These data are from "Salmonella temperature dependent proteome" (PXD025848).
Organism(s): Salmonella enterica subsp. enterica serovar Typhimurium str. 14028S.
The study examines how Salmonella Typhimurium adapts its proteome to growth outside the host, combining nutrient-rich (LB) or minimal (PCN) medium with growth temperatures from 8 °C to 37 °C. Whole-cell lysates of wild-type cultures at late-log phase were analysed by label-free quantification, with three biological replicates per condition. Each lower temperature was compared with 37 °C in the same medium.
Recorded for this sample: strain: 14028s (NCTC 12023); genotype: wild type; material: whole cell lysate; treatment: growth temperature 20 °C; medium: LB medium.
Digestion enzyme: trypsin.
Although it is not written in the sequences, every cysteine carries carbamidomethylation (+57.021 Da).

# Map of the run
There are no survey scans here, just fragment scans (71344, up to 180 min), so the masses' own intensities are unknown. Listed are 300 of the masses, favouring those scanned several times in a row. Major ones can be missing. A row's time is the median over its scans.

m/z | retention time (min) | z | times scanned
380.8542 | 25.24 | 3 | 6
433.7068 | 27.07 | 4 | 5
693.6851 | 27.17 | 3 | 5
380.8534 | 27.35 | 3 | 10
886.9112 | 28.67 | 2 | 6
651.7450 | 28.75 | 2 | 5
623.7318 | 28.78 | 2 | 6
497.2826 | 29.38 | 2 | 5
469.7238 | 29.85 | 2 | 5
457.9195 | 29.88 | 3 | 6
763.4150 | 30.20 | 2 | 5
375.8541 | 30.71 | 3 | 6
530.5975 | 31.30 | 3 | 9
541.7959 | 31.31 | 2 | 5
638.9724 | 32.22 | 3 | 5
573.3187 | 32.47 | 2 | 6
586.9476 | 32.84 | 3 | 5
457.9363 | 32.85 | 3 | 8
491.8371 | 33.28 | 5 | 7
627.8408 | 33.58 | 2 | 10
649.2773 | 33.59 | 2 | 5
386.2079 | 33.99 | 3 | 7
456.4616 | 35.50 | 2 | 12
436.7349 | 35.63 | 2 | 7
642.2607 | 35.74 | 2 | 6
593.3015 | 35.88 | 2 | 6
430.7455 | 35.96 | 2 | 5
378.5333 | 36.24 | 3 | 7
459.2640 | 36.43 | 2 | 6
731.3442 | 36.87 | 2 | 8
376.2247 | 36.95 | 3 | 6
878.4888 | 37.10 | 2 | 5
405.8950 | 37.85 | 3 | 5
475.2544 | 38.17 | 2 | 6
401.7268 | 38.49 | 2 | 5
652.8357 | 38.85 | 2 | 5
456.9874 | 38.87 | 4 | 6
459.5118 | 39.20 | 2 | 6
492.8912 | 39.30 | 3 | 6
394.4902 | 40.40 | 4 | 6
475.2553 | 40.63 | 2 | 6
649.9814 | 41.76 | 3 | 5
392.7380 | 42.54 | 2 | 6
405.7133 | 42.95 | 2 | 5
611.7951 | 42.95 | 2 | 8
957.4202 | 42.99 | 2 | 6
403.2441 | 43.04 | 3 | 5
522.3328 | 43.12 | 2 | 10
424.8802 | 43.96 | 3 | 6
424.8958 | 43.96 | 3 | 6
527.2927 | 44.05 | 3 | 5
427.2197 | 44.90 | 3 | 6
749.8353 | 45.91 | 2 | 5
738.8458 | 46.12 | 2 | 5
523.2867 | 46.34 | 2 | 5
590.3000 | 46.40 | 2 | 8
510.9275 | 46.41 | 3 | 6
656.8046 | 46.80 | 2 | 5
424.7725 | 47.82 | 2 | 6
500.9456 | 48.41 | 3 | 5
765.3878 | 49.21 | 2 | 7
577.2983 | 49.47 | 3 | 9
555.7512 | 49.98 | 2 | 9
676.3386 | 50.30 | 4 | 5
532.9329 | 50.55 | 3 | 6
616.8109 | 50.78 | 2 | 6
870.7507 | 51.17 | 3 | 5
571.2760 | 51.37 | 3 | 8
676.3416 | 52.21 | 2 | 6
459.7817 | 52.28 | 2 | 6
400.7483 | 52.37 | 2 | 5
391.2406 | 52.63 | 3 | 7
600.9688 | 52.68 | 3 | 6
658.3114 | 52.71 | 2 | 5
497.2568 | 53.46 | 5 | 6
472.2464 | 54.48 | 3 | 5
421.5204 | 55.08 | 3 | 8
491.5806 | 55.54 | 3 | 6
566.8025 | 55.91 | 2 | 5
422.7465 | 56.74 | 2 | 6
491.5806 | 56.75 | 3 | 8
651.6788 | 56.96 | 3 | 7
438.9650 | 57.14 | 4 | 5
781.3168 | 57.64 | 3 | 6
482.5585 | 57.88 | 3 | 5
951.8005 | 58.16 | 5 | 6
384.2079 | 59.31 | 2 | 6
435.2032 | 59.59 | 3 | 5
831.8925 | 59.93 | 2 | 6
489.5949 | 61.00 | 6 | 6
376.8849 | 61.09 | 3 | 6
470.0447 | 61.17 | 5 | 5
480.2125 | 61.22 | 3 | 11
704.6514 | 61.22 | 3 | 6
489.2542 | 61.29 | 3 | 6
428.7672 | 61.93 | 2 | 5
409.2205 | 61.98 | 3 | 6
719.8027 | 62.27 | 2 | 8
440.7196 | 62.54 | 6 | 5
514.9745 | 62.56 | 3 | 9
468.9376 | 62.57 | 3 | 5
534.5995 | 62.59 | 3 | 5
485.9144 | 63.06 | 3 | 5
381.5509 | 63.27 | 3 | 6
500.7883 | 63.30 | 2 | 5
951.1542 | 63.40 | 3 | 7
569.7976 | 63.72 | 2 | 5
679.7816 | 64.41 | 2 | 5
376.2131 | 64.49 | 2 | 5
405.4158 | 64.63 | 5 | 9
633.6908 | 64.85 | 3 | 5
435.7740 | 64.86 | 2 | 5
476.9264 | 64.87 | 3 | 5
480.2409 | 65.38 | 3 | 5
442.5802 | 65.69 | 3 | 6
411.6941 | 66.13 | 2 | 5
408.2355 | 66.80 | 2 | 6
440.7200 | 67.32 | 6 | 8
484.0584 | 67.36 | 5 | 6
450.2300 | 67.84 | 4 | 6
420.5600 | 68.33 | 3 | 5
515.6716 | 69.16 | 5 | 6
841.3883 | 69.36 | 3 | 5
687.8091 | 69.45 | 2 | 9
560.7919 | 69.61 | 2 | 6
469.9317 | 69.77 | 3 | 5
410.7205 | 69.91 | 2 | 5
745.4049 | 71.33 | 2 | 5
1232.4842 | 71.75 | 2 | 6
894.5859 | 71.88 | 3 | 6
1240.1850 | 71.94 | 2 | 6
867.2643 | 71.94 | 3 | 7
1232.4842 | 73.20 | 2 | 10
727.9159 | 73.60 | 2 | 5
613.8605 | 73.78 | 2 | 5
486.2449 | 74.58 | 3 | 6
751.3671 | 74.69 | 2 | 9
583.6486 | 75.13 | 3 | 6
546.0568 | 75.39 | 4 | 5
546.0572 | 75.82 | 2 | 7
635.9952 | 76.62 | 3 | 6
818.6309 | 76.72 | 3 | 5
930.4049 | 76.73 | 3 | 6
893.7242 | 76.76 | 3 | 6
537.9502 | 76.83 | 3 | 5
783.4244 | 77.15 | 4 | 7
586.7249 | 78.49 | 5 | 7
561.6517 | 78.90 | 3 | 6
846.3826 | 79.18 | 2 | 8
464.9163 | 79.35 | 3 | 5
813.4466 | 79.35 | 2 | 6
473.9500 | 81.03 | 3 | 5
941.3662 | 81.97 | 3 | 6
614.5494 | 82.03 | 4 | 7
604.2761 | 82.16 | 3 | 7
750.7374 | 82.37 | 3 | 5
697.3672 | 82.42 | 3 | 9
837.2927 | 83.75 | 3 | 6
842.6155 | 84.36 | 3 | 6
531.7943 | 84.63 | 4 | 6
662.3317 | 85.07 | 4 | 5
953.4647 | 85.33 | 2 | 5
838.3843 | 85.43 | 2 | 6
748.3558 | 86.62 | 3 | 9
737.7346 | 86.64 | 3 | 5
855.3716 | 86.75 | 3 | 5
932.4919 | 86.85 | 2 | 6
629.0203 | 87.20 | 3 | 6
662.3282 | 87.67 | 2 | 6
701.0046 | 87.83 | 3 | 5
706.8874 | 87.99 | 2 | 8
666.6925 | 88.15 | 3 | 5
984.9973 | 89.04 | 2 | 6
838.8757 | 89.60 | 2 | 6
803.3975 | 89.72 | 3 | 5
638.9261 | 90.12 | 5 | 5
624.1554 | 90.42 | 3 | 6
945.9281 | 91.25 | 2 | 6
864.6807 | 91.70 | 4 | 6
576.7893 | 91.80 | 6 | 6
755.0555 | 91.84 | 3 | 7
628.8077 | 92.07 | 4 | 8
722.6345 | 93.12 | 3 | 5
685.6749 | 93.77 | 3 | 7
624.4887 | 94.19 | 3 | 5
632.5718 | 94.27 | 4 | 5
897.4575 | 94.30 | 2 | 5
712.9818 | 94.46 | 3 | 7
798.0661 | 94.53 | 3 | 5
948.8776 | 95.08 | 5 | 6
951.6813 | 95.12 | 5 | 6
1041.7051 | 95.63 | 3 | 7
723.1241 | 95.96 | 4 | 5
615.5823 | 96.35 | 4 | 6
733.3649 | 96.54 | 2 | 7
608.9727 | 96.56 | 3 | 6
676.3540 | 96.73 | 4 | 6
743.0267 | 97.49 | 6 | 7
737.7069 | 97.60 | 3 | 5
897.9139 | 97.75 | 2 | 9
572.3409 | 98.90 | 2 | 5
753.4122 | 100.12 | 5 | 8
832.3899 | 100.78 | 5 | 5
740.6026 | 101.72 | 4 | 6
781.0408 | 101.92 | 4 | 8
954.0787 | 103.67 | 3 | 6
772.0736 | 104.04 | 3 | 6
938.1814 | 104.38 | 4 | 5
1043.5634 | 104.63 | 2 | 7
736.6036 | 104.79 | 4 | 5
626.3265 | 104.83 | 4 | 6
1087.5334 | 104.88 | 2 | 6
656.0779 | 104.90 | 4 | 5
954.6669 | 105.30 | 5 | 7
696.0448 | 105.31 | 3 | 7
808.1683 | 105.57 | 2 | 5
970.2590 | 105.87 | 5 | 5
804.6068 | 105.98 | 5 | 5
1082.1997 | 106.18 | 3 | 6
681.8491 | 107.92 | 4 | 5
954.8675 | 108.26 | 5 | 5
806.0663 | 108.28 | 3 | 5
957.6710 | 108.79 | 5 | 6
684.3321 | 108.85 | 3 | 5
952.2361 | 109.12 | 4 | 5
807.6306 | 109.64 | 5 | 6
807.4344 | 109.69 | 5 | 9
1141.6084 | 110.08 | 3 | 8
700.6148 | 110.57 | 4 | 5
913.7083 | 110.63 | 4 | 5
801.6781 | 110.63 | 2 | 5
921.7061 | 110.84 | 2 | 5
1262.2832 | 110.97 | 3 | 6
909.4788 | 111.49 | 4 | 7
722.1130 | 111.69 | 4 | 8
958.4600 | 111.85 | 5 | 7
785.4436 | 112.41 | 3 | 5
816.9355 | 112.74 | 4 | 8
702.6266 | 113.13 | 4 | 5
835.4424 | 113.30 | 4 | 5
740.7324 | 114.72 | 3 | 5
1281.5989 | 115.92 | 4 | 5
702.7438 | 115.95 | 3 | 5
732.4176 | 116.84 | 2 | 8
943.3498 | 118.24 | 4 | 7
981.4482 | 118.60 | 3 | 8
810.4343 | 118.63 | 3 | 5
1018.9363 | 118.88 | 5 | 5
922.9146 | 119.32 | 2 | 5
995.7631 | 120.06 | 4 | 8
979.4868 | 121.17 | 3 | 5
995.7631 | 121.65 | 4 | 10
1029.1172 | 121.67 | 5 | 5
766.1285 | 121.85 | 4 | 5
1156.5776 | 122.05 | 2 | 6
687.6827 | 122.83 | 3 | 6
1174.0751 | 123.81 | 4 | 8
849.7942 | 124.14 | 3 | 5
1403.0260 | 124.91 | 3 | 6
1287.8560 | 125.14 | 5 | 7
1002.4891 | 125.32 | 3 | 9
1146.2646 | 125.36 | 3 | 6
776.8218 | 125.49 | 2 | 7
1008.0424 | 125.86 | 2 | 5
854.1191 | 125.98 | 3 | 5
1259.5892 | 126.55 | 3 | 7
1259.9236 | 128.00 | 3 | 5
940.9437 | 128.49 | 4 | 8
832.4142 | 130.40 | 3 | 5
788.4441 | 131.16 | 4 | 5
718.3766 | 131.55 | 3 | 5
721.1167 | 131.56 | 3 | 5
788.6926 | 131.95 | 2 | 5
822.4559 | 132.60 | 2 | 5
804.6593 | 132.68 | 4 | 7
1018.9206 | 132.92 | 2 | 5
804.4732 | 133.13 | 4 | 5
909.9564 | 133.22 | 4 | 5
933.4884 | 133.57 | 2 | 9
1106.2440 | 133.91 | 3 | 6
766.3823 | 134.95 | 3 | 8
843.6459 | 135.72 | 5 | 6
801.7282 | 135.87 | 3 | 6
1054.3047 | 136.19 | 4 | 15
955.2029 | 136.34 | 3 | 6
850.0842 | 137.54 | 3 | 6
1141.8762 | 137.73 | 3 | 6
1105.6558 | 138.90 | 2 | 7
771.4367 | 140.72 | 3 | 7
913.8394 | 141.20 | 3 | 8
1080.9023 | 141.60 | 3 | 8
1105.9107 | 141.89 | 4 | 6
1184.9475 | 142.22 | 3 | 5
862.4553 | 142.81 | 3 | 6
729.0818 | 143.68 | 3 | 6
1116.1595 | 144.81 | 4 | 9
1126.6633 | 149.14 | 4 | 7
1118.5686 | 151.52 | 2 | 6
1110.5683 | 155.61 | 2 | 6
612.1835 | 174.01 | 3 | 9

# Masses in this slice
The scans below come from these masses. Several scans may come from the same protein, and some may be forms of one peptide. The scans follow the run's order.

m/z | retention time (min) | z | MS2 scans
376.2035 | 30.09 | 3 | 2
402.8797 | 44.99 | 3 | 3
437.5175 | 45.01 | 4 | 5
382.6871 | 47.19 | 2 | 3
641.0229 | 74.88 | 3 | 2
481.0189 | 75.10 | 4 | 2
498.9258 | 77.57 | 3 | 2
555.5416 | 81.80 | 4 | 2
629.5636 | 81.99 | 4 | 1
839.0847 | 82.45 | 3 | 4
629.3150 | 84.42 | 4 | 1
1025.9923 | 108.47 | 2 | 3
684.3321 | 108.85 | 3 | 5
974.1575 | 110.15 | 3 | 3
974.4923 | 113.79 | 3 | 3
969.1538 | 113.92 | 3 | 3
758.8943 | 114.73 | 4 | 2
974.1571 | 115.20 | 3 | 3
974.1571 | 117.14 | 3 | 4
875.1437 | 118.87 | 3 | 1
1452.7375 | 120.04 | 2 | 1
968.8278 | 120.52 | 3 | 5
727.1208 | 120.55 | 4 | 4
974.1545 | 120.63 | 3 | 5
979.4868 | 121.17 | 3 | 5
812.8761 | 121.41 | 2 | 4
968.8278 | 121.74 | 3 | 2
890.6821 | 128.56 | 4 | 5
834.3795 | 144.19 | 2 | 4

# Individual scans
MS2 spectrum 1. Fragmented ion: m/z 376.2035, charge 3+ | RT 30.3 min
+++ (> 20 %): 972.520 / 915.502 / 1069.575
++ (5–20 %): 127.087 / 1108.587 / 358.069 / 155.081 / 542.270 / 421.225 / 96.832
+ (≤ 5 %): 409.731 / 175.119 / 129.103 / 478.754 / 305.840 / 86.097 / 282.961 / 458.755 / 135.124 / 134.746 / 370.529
First choice: GPGPGRESTIR
Confidence: 99%
Peak identities:
86.097 immonium L/I
127.087 a2
155.081 b2
175.119 y1
305.840 y8^3
370.529 precursor-NH3^3
409.731 y7^2
915.502 y8
972.520 y9
1069.575 y10

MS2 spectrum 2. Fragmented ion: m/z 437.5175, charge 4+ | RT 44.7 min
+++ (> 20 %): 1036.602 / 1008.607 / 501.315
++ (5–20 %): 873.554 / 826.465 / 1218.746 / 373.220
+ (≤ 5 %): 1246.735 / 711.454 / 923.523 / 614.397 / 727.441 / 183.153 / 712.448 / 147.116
First choice: unidentified

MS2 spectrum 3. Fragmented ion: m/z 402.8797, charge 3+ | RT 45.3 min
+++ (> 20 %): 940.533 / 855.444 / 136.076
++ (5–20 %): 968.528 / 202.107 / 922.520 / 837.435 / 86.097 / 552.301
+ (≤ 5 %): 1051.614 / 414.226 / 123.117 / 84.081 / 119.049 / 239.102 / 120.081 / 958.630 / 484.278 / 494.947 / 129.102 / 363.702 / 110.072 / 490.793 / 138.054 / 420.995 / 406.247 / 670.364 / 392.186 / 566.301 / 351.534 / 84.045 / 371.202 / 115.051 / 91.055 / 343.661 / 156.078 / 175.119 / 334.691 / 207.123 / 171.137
First choice: ELRDRANIYG
Confidence: 99%
Peak identities:
84.045 immonium E-H2O
86.097 immonium L/I
136.076 immonium Y
239.102 y2
371.202 b6^2
566.301 b9^2
670.364 b5
837.435 b7-H2O
855.444 b7
940.533 a8
968.528 b8

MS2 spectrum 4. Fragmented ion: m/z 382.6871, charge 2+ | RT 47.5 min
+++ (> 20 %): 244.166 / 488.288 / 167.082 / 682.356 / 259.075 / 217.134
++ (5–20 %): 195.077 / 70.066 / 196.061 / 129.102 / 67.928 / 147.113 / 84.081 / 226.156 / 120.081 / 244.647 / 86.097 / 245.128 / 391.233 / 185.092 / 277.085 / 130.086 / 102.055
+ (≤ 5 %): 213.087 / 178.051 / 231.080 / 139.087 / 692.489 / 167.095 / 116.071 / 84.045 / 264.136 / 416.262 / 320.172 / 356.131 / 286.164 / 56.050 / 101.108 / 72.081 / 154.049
First choice: no confident match

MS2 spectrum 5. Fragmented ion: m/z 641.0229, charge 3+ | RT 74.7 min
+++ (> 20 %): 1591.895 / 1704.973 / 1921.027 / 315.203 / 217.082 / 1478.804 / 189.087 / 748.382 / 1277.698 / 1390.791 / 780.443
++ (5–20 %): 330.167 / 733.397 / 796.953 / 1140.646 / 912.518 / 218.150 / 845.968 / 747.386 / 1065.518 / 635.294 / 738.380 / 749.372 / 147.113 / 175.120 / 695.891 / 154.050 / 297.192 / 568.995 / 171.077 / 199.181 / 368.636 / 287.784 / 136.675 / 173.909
First choice: SELIERLATQQSHIPAK
Confidence: 99%
Peak identities:
147.113 y1
189.087 a2
217.082 b2
218.150 y2
297.192 y3-H2O
315.203 y3
330.167 b3
568.995 y15^3
738.380 b13-H2O^2
747.386 b13^2
780.443 y7
912.518 b8
1478.804 y13
1591.895 y14
1704.973 y15

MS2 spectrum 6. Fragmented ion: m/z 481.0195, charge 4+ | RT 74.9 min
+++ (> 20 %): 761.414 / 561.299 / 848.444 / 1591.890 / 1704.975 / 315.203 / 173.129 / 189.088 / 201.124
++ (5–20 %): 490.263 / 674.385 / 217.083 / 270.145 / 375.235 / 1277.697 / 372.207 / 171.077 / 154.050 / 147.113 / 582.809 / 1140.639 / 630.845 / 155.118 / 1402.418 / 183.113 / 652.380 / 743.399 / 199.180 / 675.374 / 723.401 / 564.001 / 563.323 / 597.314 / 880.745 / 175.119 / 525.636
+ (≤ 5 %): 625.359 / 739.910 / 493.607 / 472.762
The same neutral mass as scan 5, in a different charge state and at about the same time. Shared peaks include scan 5's b2, y1, y3, y14 and y15.
First choice: SELIERLATQQSHIPAK
Confidence: 90%
Peak identities:
147.113 y1
189.088 a2
201.124 y2-NH3
217.083 b2
315.203 y3
493.607 y13^3
652.380 y6
739.910 y13^2
1591.890 y14
1704.975 y15
Likely interfering peptide: LSSLADLSR, charge 2, m/z 481.27; its peaks: y1 175.119, y3 375.235, y4 490.263, y5 561.299, y6 674.385, y7 761.414, y8 848.444

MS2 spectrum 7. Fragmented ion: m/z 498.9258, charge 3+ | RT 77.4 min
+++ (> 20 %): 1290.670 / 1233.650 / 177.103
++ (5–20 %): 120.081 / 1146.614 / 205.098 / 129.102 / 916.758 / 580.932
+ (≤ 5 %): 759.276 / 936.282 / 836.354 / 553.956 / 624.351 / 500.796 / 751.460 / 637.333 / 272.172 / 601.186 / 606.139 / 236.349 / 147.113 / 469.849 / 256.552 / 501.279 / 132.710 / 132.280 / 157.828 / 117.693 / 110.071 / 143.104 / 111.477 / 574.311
First choice: GFGSFSLHYRAPR
Confidence: 90%
Peak identities:
110.071 immonium H
120.081 immonium F
177.103 a2
205.098 b2
272.172 y2
1146.614 y9
1233.650 y10
1290.670 y11

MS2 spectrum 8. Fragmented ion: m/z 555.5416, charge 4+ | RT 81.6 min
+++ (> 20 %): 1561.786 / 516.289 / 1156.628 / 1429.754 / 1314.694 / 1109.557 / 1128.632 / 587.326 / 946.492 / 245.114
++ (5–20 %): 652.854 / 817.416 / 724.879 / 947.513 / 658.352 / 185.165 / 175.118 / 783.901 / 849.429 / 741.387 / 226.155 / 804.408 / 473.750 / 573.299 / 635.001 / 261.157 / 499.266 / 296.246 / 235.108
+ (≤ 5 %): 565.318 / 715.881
First choice: RVFAYATHPIFSGNAANNLR
Confidence: 90%
Peak identities:
175.118 y1
235.108 int. AY
261.157 int. IF
473.750 b8^2
499.266 y4-NH3
516.289 y4
587.326 y5
658.352 y6
946.492 b8
1128.632 a10
1156.628 b10
1429.754 b13-H2O
1561.786 b14

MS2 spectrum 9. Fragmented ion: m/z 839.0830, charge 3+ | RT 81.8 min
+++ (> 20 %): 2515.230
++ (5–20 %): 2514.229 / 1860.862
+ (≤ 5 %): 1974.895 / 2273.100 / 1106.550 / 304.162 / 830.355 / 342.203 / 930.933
First choice: LEVVVN(+0.98)ERREEESAAAAEVEER
Confidence: 55%
Runners-up: another sequence or form, 45%
Peak identities:
304.162 y2
342.203 b3
930.933 y16^2
1106.550 b20^2
1860.862 y16
2273.100 y20
2515.230 precursor

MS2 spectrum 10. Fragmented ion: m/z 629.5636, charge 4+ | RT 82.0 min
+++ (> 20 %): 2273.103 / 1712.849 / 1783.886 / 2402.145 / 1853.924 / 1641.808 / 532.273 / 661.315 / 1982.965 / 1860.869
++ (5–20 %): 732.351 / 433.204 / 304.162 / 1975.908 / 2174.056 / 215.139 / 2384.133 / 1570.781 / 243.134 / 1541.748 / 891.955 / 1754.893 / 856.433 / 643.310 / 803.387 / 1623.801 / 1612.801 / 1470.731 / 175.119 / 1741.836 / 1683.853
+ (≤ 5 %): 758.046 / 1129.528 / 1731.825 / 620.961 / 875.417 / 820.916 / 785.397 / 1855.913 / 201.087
First choice: LEVVVNERREEESAAAAEVEER picked at isotope +1
Confidence: 90%
Peak identities:
175.119 y1
201.087 int. AE
215.139 a2
243.134 b2
304.162 y2
433.204 y3
532.273 y4
620.961 y16^3
643.310 y5-H2O
661.315 y5
732.351 y6
758.046 y20^3
785.397 b13^2
803.387 y7
820.916 b14^2
856.433 b15^2
891.955 b16^2
1623.801 b14-NH3
1731.825 y15
1853.924 b17
1860.869 y16
1982.965 b18
2384.133 y21-NH3

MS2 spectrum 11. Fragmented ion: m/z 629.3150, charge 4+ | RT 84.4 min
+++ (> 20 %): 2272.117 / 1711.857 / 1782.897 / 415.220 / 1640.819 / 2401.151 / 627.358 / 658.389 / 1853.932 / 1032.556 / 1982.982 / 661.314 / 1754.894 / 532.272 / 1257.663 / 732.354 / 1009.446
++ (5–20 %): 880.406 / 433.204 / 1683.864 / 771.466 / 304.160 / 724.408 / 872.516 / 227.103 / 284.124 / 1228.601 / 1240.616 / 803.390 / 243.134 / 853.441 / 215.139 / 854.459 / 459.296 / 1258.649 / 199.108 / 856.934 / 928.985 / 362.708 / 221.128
First choice: LEVVVNERREEESAAAAEVEER
Confidence: 90%
Peak identities:
215.139 a2
243.134 b2
304.160 y2
433.204 y3
532.272 y4
661.314 y5
732.354 y6
803.390 y7
1640.819 b14
1683.864 a15
1711.857 b15
1754.894 a16
1782.897 b16
1853.932 b17
1982.982 b18
2272.117 y20
2401.151 y21
Likely interfering peptide: LRGSVNPECTLAQLGAAK, charge 3, m/z 629.00; its peaks: b6 627.358, y7 658.389, b7 724.408, y8 771.466, y9 872.516, y10 1032.556, y12 1258.649

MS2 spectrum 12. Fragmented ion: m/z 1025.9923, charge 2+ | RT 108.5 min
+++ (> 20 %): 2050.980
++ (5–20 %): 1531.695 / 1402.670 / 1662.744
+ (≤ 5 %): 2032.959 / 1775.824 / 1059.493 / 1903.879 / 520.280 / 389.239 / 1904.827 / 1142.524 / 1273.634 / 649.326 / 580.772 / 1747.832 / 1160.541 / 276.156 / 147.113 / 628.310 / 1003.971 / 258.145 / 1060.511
First choice: AQARECTLETLEEMLEK
Confidence: 99%
Peak identities:
147.113 y1
258.145 y2-H2O
276.156 y2
389.239 y3
520.280 y4
580.772 b10^2
628.310 b11-H2O^2
649.326 y5
1059.493 b9
1142.524 b10-H2O
1160.541 b10
1273.634 b11
1402.670 b12
1531.695 b13
1662.744 b14
1747.832 a15
1775.824 b15
2050.980 precursor

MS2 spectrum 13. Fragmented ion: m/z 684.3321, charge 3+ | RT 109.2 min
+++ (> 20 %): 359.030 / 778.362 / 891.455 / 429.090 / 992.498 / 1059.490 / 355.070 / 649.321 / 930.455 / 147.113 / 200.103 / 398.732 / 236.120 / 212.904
Same neutral mass as scan 12, at another charge. Shared peaks include scan 12's b9, y1 and y5.
First choice: AQARECTLETLEEMLEK
Confidence: 90%
Peak identities:
147.113 y1
200.103 b2
649.321 y5
778.362 y6
891.455 y7
930.455 b8
992.498 y8
1059.490 b9

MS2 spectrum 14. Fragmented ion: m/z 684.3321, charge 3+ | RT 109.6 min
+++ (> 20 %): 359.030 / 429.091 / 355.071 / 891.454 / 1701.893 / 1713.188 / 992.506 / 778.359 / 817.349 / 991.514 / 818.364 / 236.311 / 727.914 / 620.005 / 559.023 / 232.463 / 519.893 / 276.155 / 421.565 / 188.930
The same precursor as scan 13 and at about the same time. Recurring here: that scan's y6, y7 and y8.
First choice: AQARECTLETLEEMLEK
Confidence: 90%
Peak identities:
276.155 y2
778.359 y6
817.349 b7
891.454 y7
992.506 y8

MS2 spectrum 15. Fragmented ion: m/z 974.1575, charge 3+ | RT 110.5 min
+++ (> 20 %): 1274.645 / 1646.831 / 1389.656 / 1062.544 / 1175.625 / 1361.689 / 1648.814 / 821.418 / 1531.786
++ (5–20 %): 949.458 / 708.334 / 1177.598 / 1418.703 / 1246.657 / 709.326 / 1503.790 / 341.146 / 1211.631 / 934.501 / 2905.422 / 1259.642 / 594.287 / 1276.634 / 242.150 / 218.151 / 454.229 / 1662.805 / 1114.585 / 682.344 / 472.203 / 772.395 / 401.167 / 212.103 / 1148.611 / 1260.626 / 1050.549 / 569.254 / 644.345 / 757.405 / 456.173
First choice: LQQYREMLIADGIDPNELLNSM(+15.99)AAAK
Confidence: 99%
Peak identities:
212.103 int. PN
218.151 y2
242.150 b2
341.146 int. PNE
401.167 int. DGID
454.229 int. PNEL
456.173 int. DPNE
594.287 y6
708.334 y7
757.405 b13-H2O^2
821.418 y8
934.501 y9
949.458 b7
1062.544 b8
1175.625 b9
1177.598 y11
1246.657 b10
1274.645 y12
1361.689 b11
1389.656 y13
1418.703 b12
1503.790 a13
1531.786 b13
1646.831 b14

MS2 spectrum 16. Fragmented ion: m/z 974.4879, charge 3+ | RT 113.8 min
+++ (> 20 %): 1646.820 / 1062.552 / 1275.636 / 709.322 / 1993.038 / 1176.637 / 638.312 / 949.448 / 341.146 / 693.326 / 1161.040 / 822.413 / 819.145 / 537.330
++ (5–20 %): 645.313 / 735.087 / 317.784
Compared with scan 15, this peptide measures about 0.99 Da heavier. The peaks in common include scan 15's b7, b8 and b14. Shifted by that mass: scan 15's y7 to 709.322, y8 to 822.413, y12 to 1275.636.
First choice: LQQYREMLIADGIDPNELLN(+0.98)SM(+15.99)AAAK
Confidence: 55%
Runners-up: another sequence or form, 45%
Peak identities:
341.146 int. PNE
638.312 y12^2
709.322 y7
822.413 y8
949.448 b7
1062.552 b8
1275.636 y12
1646.820 b14

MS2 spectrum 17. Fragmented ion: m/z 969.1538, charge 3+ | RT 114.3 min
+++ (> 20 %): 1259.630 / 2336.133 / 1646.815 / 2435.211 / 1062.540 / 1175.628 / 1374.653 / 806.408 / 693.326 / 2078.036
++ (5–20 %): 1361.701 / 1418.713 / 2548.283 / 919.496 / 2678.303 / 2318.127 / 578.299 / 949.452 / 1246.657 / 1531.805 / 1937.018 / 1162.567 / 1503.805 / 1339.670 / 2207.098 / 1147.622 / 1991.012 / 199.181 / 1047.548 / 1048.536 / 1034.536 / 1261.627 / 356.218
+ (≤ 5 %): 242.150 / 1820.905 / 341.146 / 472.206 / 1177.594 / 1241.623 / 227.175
Compared with scan 15, the neutral mass is about 15.01 Da lighter. The peaks in common include scan 15's b7, b8, b9, b10, b11, b12, b13 and b14. Shifted by that mass: that scan's y7 to 693.326, y8 to 806.408, y9 to 919.496, y11 to 1162.567, y12 to 1259.630.
First choice: LQQYREMLIADGIDPNELLN(+0.98)SMAAAK
Confidence: 99%
Peak identities:
199.181 int. LI-CO
227.175 int. LI
242.150 b2
341.146 int. PNE
356.218 int. ELL
578.299 y6
693.326 y7
806.408 y8
919.496 y9
949.452 b7
1048.536 y10
1062.540 b8
1147.622 a9
1162.567 y11
1175.628 b9
1241.623 y12-H2O
1246.657 b10
1259.630 y12
1361.701 b11
1374.653 y13
1418.713 b12
1503.805 a13
1531.805 b13
1646.815 b14

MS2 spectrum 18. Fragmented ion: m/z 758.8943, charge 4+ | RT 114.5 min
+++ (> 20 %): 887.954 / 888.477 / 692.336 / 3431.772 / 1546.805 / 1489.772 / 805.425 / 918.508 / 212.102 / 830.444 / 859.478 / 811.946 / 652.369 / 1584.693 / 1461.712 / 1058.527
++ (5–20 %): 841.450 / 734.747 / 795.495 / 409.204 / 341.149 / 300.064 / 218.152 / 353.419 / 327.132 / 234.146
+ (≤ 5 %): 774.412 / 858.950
First choice: KLQQYREMLIADGIDPNELLNSMAAAK
Confidence: 90%
Peak identities:
212.102 int. PN
218.152 y2
327.132 int. DPN
341.149 int. PNE
652.369 b10^2
692.336 y7
805.425 y8
830.444 b14^2
887.954 b15^2
918.508 y9
1489.772 b12
1546.805 b13

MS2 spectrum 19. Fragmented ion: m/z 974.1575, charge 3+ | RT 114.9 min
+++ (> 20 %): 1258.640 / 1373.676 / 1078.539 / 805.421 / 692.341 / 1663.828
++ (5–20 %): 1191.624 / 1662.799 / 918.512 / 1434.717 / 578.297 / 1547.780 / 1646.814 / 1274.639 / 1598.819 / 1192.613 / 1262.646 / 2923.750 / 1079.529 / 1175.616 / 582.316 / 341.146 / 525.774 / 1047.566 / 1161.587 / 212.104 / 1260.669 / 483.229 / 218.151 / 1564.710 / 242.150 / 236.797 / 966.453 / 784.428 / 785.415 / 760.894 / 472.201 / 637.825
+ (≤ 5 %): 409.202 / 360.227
Relative to scan 18, the neutral mass is about 112.10 Da lighter. The peaks in common include that scan's y2, y7, y8 and y9. Shifted by that mass: scan 18's b13 to 1434.717 (b12 here).
First choice: LQQYREM(+15.99)LIADGIDPNELLNSMAAAK
Confidence: 99%
Peak identities:
212.104 int. PN
218.151 y2
242.150 b2
341.146 int. PNE
360.227 y4
483.229 b7^2
578.297 y6
692.341 y7
805.421 y8
918.512 y9
1047.566 y10
1078.539 b8
1161.587 y11
1191.624 b9
1258.640 y12
1262.646 b10
1373.676 y13
1434.717 b12
1547.780 b13
1598.819 b14-CH4SO
1662.799 b14

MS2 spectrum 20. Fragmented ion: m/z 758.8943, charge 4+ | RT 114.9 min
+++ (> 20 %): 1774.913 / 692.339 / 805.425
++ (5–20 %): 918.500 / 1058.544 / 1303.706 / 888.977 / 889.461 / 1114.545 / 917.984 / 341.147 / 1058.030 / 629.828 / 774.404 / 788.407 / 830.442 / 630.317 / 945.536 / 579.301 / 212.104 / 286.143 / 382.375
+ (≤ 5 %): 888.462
Same precursor as scan 18 and at about the same time. Recurring here: scan 18's b14^2, y7, y8 and y9.
First choice: KLQQYREMLIADGIDPNELLNSMAAAK
Confidence: 60%
Runners-up: another sequence or form, 40%
Peak identities:
212.104 int. PN
341.147 int. PNE
629.828 y12^2
692.339 y7
788.407 y8-NH3
805.425 y8
830.442 b14^2
918.500 y9
1058.030 b18^2
1303.706 b10
1774.913 b15

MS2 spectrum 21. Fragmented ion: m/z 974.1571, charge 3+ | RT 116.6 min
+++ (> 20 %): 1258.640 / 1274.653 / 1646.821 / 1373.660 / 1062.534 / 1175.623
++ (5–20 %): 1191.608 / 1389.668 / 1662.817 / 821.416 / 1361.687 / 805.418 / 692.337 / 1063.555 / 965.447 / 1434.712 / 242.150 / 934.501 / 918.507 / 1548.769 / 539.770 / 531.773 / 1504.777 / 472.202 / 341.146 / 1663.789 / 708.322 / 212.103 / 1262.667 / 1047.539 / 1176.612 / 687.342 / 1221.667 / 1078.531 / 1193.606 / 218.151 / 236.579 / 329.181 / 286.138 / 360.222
Same precursor as scan 19, but 2 min later. Shared peaks include that scan's b14, y2, y4, y7, y8, y9, y12 and y13.
First choice: LQQYREM(+15.99)LIADGIDPNELLNSMAAAK
Confidence: 99%
Peak identities:
212.103 int. PN
218.151 y2
242.150 b2
286.138 int. DGI
341.146 int. PNE
360.222 y4
539.770 b8^2
687.342 y13^2
692.337 y7
805.418 y8
918.507 y9
965.447 b7
1047.539 y10
1078.531 b8
1191.608 b9
1258.640 y12
1262.667 b10
1373.660 y13
1434.712 b12
1662.817 b14

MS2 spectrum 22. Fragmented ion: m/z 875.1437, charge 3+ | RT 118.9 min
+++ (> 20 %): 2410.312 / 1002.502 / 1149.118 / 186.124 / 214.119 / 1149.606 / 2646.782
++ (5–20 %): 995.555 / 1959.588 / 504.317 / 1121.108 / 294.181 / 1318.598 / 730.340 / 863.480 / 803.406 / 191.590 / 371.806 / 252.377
First choice: NVLGSYGYSEIRLPIVEQTPLFK
Confidence: 60%
Runners-up: another sequence or form, 40%
Peak identities:
186.124 a2
214.119 b2
294.181 y2
504.317 y4
995.555 y17^2
1149.118 y20^2
2410.312 y21

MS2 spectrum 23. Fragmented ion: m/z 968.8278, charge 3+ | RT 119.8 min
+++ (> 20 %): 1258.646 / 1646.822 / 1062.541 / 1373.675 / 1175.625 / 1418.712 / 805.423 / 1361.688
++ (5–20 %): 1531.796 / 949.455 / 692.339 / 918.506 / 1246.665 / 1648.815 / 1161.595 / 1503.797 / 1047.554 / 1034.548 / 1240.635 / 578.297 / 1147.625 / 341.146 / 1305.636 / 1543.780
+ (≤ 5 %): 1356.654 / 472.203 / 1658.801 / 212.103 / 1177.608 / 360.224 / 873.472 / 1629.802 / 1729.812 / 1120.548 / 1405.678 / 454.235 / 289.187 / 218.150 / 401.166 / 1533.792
Compared with scan 17, the neutral mass is about 0.98 Da lighter. Shared peaks include that scan's b8, b9, b10, b11, b12, b13, b14 and y6. Moved by the same mass: that scan's y7 to 692.339, y8 to 805.423, y9 to 918.506, y10 to 1047.554, y11 to 1161.595.
First choice: LQQYREMLIADGIDPNELLNSMAAAK
Confidence: 99%
Peak identities:
212.103 int. PN
218.150 y2
289.187 y3
341.146 int. PNE
360.224 y4
401.166 int. DGID
578.297 y6
692.339 y7
805.423 y8
918.506 y9
949.455 b7
1034.548 a8
1047.554 y10
1062.541 b8
1147.625 a9
1161.595 y11
1175.625 b9
1240.635 y12-H2O
1246.665 b10
1258.646 y12
1356.654 y13-NH3
1361.688 b11
1373.675 y13
1418.712 b12
1503.797 a13
1531.796 b13
1543.780 y15
1629.802 b14-NH3
1646.822 b14
1658.801 y16

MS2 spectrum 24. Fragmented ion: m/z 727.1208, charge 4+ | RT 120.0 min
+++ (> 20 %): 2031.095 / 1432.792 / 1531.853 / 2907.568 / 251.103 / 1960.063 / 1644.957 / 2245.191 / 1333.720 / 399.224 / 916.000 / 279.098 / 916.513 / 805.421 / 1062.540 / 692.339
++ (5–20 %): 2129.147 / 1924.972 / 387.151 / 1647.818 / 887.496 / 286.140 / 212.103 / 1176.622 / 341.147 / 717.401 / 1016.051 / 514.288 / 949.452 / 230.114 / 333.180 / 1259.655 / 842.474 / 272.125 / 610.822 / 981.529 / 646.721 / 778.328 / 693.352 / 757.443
First choice: LQQYREMLIADGIDPNELLNSMAAAK picked at isotope +1
Confidence: 55%
Runners-up: another sequence or form, 45%
Peak identities:
692.339 y7
805.421 y8
949.452 b7
1062.540 b8

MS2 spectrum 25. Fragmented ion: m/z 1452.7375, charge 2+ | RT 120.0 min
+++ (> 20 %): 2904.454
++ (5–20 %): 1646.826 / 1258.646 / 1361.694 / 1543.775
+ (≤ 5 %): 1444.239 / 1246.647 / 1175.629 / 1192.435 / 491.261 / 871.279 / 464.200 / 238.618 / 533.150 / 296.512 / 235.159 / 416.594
Same neutral mass as scan 23, at another charge and at about the same time. The peaks in common include scan 23's b9, b10, b11, b14, y12 and y15.
First choice: LQQYREMLIADGIDPNELLNSMAAAK
Confidence: 60%
Runners-up: another sequence or form, 40%
Peak identities:
491.261 y5
1175.629 b9
1246.647 b10
1258.646 y12
1361.694 b11
1444.239 precursor-NH3^2
1543.775 y15
1646.826 b14
2904.454 precursor

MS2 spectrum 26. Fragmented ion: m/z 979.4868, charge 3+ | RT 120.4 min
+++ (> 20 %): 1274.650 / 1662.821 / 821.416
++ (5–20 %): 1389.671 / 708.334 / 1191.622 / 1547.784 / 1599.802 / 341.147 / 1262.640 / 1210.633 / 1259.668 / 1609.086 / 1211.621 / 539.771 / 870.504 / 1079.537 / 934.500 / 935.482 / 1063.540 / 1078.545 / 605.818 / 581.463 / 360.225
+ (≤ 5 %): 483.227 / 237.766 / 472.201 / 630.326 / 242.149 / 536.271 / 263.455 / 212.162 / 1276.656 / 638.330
Against scan 15, this peptide measures about 15.99 Da heavier. Shared peaks include that scan's b2, y7, y8, y9, y12 and y13. Shifted by that mass: scan 15's b8 to 1078.545, b9 to 1191.622, b10 to 1262.640, b13 to 1547.784, b14 to 1662.821.
First choice: LQQYREM(+15.99)LIADGIDPNELLNSM(+15.99)AAAK
Confidence: 90%
Peak identities:
242.149 b2
341.147 int. PNE
360.225 y4
483.227 b7^2
539.771 b8^2
708.334 y7
821.416 y8
870.504 y9-CH4SO
934.500 y9
1063.540 y10
1078.545 b8
1191.622 b9
1262.640 b10
1274.650 y12
1389.671 y13
1547.784 b13
1662.821 b14

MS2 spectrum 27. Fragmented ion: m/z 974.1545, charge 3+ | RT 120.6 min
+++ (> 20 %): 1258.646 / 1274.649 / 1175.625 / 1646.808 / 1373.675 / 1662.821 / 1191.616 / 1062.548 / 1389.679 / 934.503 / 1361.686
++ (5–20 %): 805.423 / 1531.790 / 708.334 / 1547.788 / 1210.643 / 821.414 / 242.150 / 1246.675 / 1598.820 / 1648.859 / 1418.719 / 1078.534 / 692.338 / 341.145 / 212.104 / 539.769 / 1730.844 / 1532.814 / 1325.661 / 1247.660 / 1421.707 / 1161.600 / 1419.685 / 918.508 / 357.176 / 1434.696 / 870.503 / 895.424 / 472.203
Same precursor as scan 15, but 10 min later. Shared peaks include that scan's b12, b13, b14, y7, y8, y9, y12 and y13.
First choice: LQQYREMLIADGIDPNELLNSM(+15.99)AAAK
Confidence: 80%
Runners-up: LQQYREM(+15.99)LIADGIDPNELLNSMAAAK, 10%
Peak identities (top candidate):
212.104 int. PN
242.150 b2
341.145 int. PNE
357.176 int. NEL
708.334 y7
821.414 y8
870.503 y9-CH4SO
934.503 y9
1062.548 b8
1175.625 b9
1210.643 y12-CH4SO
1246.675 b10
1274.649 y12
1361.686 b11
1389.679 y13
1418.719 b12
1531.790 b13
1646.808 b14

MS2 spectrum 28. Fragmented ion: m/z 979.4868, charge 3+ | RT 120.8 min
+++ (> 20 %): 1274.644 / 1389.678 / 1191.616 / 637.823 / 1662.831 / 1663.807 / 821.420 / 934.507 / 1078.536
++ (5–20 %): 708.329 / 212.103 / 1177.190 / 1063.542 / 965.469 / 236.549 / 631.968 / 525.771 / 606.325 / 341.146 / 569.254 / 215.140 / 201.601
The same precursor as scan 26 and at about the same time. Shared peaks include scan 26's b9, b14, y7, y8, y9, y10, y12 and y13.
First choice: LQQYREM(+15.99)LIADGIDPNELLNSM(+15.99)AAAK
Confidence: 90%
Peak identities:
212.103 int. PN
341.146 int. PNE
637.823 y12^2
708.329 y7
821.420 y8
934.507 y9
965.469 b7
1063.542 y10
1078.536 b8
1191.616 b9
1274.644 y12
1389.678 y13
1662.831 b14

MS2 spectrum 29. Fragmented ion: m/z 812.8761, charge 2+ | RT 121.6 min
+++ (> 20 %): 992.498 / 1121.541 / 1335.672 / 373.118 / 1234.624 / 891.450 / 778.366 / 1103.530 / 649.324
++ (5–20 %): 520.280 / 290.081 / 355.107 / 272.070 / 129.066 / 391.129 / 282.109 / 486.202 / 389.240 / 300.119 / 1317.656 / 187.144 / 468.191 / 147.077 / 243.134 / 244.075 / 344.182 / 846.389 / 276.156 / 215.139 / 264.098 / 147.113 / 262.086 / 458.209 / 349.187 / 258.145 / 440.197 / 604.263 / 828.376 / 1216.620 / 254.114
Compared with scan 12, this peptide measures about 426.23 Da lighter. Recurring here: that scan's y1, y2, y3, y4 and y5.
First choice: ECTLETLEEMLEK
Confidence: 99%
Peak identities:
147.113 y1
187.144 int. TL-CO
215.139 int. TL
243.134 int. LE
258.145 y2-H2O
262.086 a2
272.070 b2-H2O
276.156 y2
290.081 b2
344.182 int. TLE
373.118 b3-H2O
389.240 y3
391.129 b3
486.202 b4-H2O
520.280 y4
649.324 y5
778.366 y6
891.450 y7
992.498 y8
1103.530 y9-H2O
1121.541 y9
1216.620 y10-H2O
1234.624 y10
1317.656 y11-H2O
1335.672 y11

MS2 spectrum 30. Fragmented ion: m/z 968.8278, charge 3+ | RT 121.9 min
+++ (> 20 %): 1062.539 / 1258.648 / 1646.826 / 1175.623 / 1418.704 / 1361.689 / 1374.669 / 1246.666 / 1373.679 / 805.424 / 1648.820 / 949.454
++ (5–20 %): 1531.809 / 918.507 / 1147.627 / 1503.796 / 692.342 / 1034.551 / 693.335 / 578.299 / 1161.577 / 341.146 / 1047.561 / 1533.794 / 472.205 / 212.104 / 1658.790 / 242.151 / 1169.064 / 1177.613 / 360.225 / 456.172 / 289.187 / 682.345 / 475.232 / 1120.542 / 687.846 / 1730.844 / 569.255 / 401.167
Same precursor as scan 23, but 2 min later. Shared peaks include that scan's y6, y7, y8, y9, y10, y12, y13 and y16.
First choice: LQQYREMLIADGIDPNELLNSMAAAK
Confidence: 99%
Peak identities:
212.104 int. PN
242.151 b2
289.187 y3
341.146 int. PNE
360.225 y4
401.167 int. DGID
456.172 int. DPNE
475.232 b7^2
578.299 y6
692.342 y7
805.424 y8
918.507 y9
949.454 b7
1034.551 a8
1047.561 y10
1062.539 b8
1147.627 a9
1175.623 b9
1177.613 y22-H2O^2
1246.666 b10
1258.648 y12
1361.689 b11
1373.679 y13
1418.704 b12
1503.796 a13
1531.809 b13
1646.826 b14
1658.790 y16

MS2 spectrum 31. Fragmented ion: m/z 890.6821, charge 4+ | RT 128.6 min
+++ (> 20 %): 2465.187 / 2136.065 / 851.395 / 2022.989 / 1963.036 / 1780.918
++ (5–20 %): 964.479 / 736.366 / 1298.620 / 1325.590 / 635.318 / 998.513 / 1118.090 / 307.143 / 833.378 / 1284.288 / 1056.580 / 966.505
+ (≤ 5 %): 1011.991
First choice: ANVSQVMHIIGDVAGRDCVLVDDMIDTGGTLCK
Confidence: 90%
Peak identities:
307.143 y2
635.318 y6
736.366 y7
833.378 y8-H2O
851.395 y8
964.479 y9
1011.991 b19^2
1298.620 b24^2
2022.989 b19
2136.065 b20
2465.187 b23

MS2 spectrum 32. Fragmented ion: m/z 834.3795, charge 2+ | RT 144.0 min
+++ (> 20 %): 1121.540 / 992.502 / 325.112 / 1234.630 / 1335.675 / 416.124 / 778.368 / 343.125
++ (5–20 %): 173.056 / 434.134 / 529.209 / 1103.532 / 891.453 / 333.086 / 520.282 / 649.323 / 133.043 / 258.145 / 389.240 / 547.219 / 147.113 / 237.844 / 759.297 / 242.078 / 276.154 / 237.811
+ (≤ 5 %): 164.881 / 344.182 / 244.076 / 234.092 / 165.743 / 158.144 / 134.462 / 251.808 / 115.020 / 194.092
Against scan 29, this peptide measures about 43.01 Da heavier. The peaks in common include that scan's y4, y5, y6, y7, y8, y9, y10 and y11. Shifted by that mass: scan 29's b2 to 333.086, b3 to 434.134.
First choice: (+43.01)-ECTLETLEEMLEK
Confidence: 90%
Peak identities:
133.043 immonium C(cam)
147.113 y1
173.056 b1
258.145 y2-H2O
276.154 y2
333.086 b2
344.182 int. TLE
389.240 y3
416.124 b3-H2O
434.134 b3
520.282 y4
529.209 b4-H2O
547.219 b4
649.323 y5
759.297 b6-H2O
778.368 y6
891.453 y7
992.502 y8
1103.532 y9-H2O
1121.540 y9
1234.630 y10
1335.675 y11

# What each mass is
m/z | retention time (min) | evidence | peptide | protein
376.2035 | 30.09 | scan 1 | GPGPGRESTIR | rpsK
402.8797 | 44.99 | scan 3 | ELRDRANIYG | ihfB
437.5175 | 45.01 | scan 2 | unknown | -
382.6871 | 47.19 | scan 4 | unknown | -
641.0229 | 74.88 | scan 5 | SELIERLATQQSHIPAK | ihfB
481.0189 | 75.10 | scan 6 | SELIERLATQQSHIPAK | ihfB
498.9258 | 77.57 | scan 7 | GFGSFSLHYRAPR | ihfB
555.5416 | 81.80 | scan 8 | RVFAYATHPIFSGNAANNLR | prs
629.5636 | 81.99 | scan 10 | LEVVVNERREEESAAAAEVEER picked at isotope +1 | hns
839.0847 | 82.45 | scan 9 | LEVVVN(+0.98)ERREEESAAAAEVEER (uncertain) | hns, if the peptide is right
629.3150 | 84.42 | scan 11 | LEVVVNERREEESAAAAEVEER | hns
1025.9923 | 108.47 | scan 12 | AQARECTLETLEEMLEK | hns
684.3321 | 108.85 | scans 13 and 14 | AQARECTLETLEEMLEK | hns
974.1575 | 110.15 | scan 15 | LQQYREMLIADGIDPNELLNSM(+15.99)AAAK | hns
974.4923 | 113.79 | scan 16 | LQQYREMLIADGIDPNELLN(+0.98)SM(+15.99)AAAK (uncertain) | hns, if the peptide is right
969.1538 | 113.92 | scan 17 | LQQYREMLIADGIDPNELLN(+0.98)SMAAAK | hns
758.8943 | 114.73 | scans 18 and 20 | KLQQYREMLIADGIDPNELLNSMAAAK | hns
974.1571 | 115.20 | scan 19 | LQQYREM(+15.99)LIADGIDPNELLNSMAAAK | hns
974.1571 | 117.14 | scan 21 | LQQYREM(+15.99)LIADGIDPNELLNSMAAAK | hns
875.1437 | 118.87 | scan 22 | NVLGSYGYSEIRLPIVEQTPLFK (uncertain) | hisS, if the peptide is right
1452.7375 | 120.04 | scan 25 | LQQYREMLIADGIDPNELLNSMAAAK (uncertain) | hns, if the peptide is right
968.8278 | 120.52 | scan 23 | LQQYREMLIADGIDPNELLNSMAAAK | hns
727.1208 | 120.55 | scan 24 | LQQYREMLIADGIDPNELLNSMAAAK picked at isotope +1 (uncertain) | hns, if the peptide is right
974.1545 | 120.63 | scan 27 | LQQYREMLIADGIDPNELLNSM(+15.99)AAAK (site uncertain) | hns
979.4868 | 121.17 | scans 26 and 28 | LQQYREM(+15.99)LIADGIDPNELLNSM(+15.99)AAAK | hns
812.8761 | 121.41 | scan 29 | ECTLETLEEMLEK | hns
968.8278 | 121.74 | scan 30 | LQQYREMLIADGIDPNELLNSMAAAK | hns
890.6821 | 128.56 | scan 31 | ANVSQVMHIIGDVAGRDCVLVDDMIDTGGTLCK | prs
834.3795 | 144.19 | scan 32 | (+43.01)-ECTLETLEEMLEK | hns

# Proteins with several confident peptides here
- Scans 3, 5, 6 and 7: 3 peptides of Integration host factor subunit beta (ihfB, P64394). These scans cover residues 4-20, 47-59 and 85-94 of its 94 residues.
- Scans 8 and 31: 2 peptides of Ribose-phosphate pyrophosphokinase (prs, P0A1V6). These scans cover residues 199-231 and 243-262 of its 315 residues.
- Scans 10, 11, 12, 13, 14, 15, 17, 18, 19, 21, 23, 26, 27, 28, 29, 30 and 32: 5 peptides of DNA-binding protein H-NS (hns, A0A0F6B244). These scans cover residues 16-54 and 57-83 of its 137 residues. Scans 9, 16, 20, 24 and 25 may belong here too.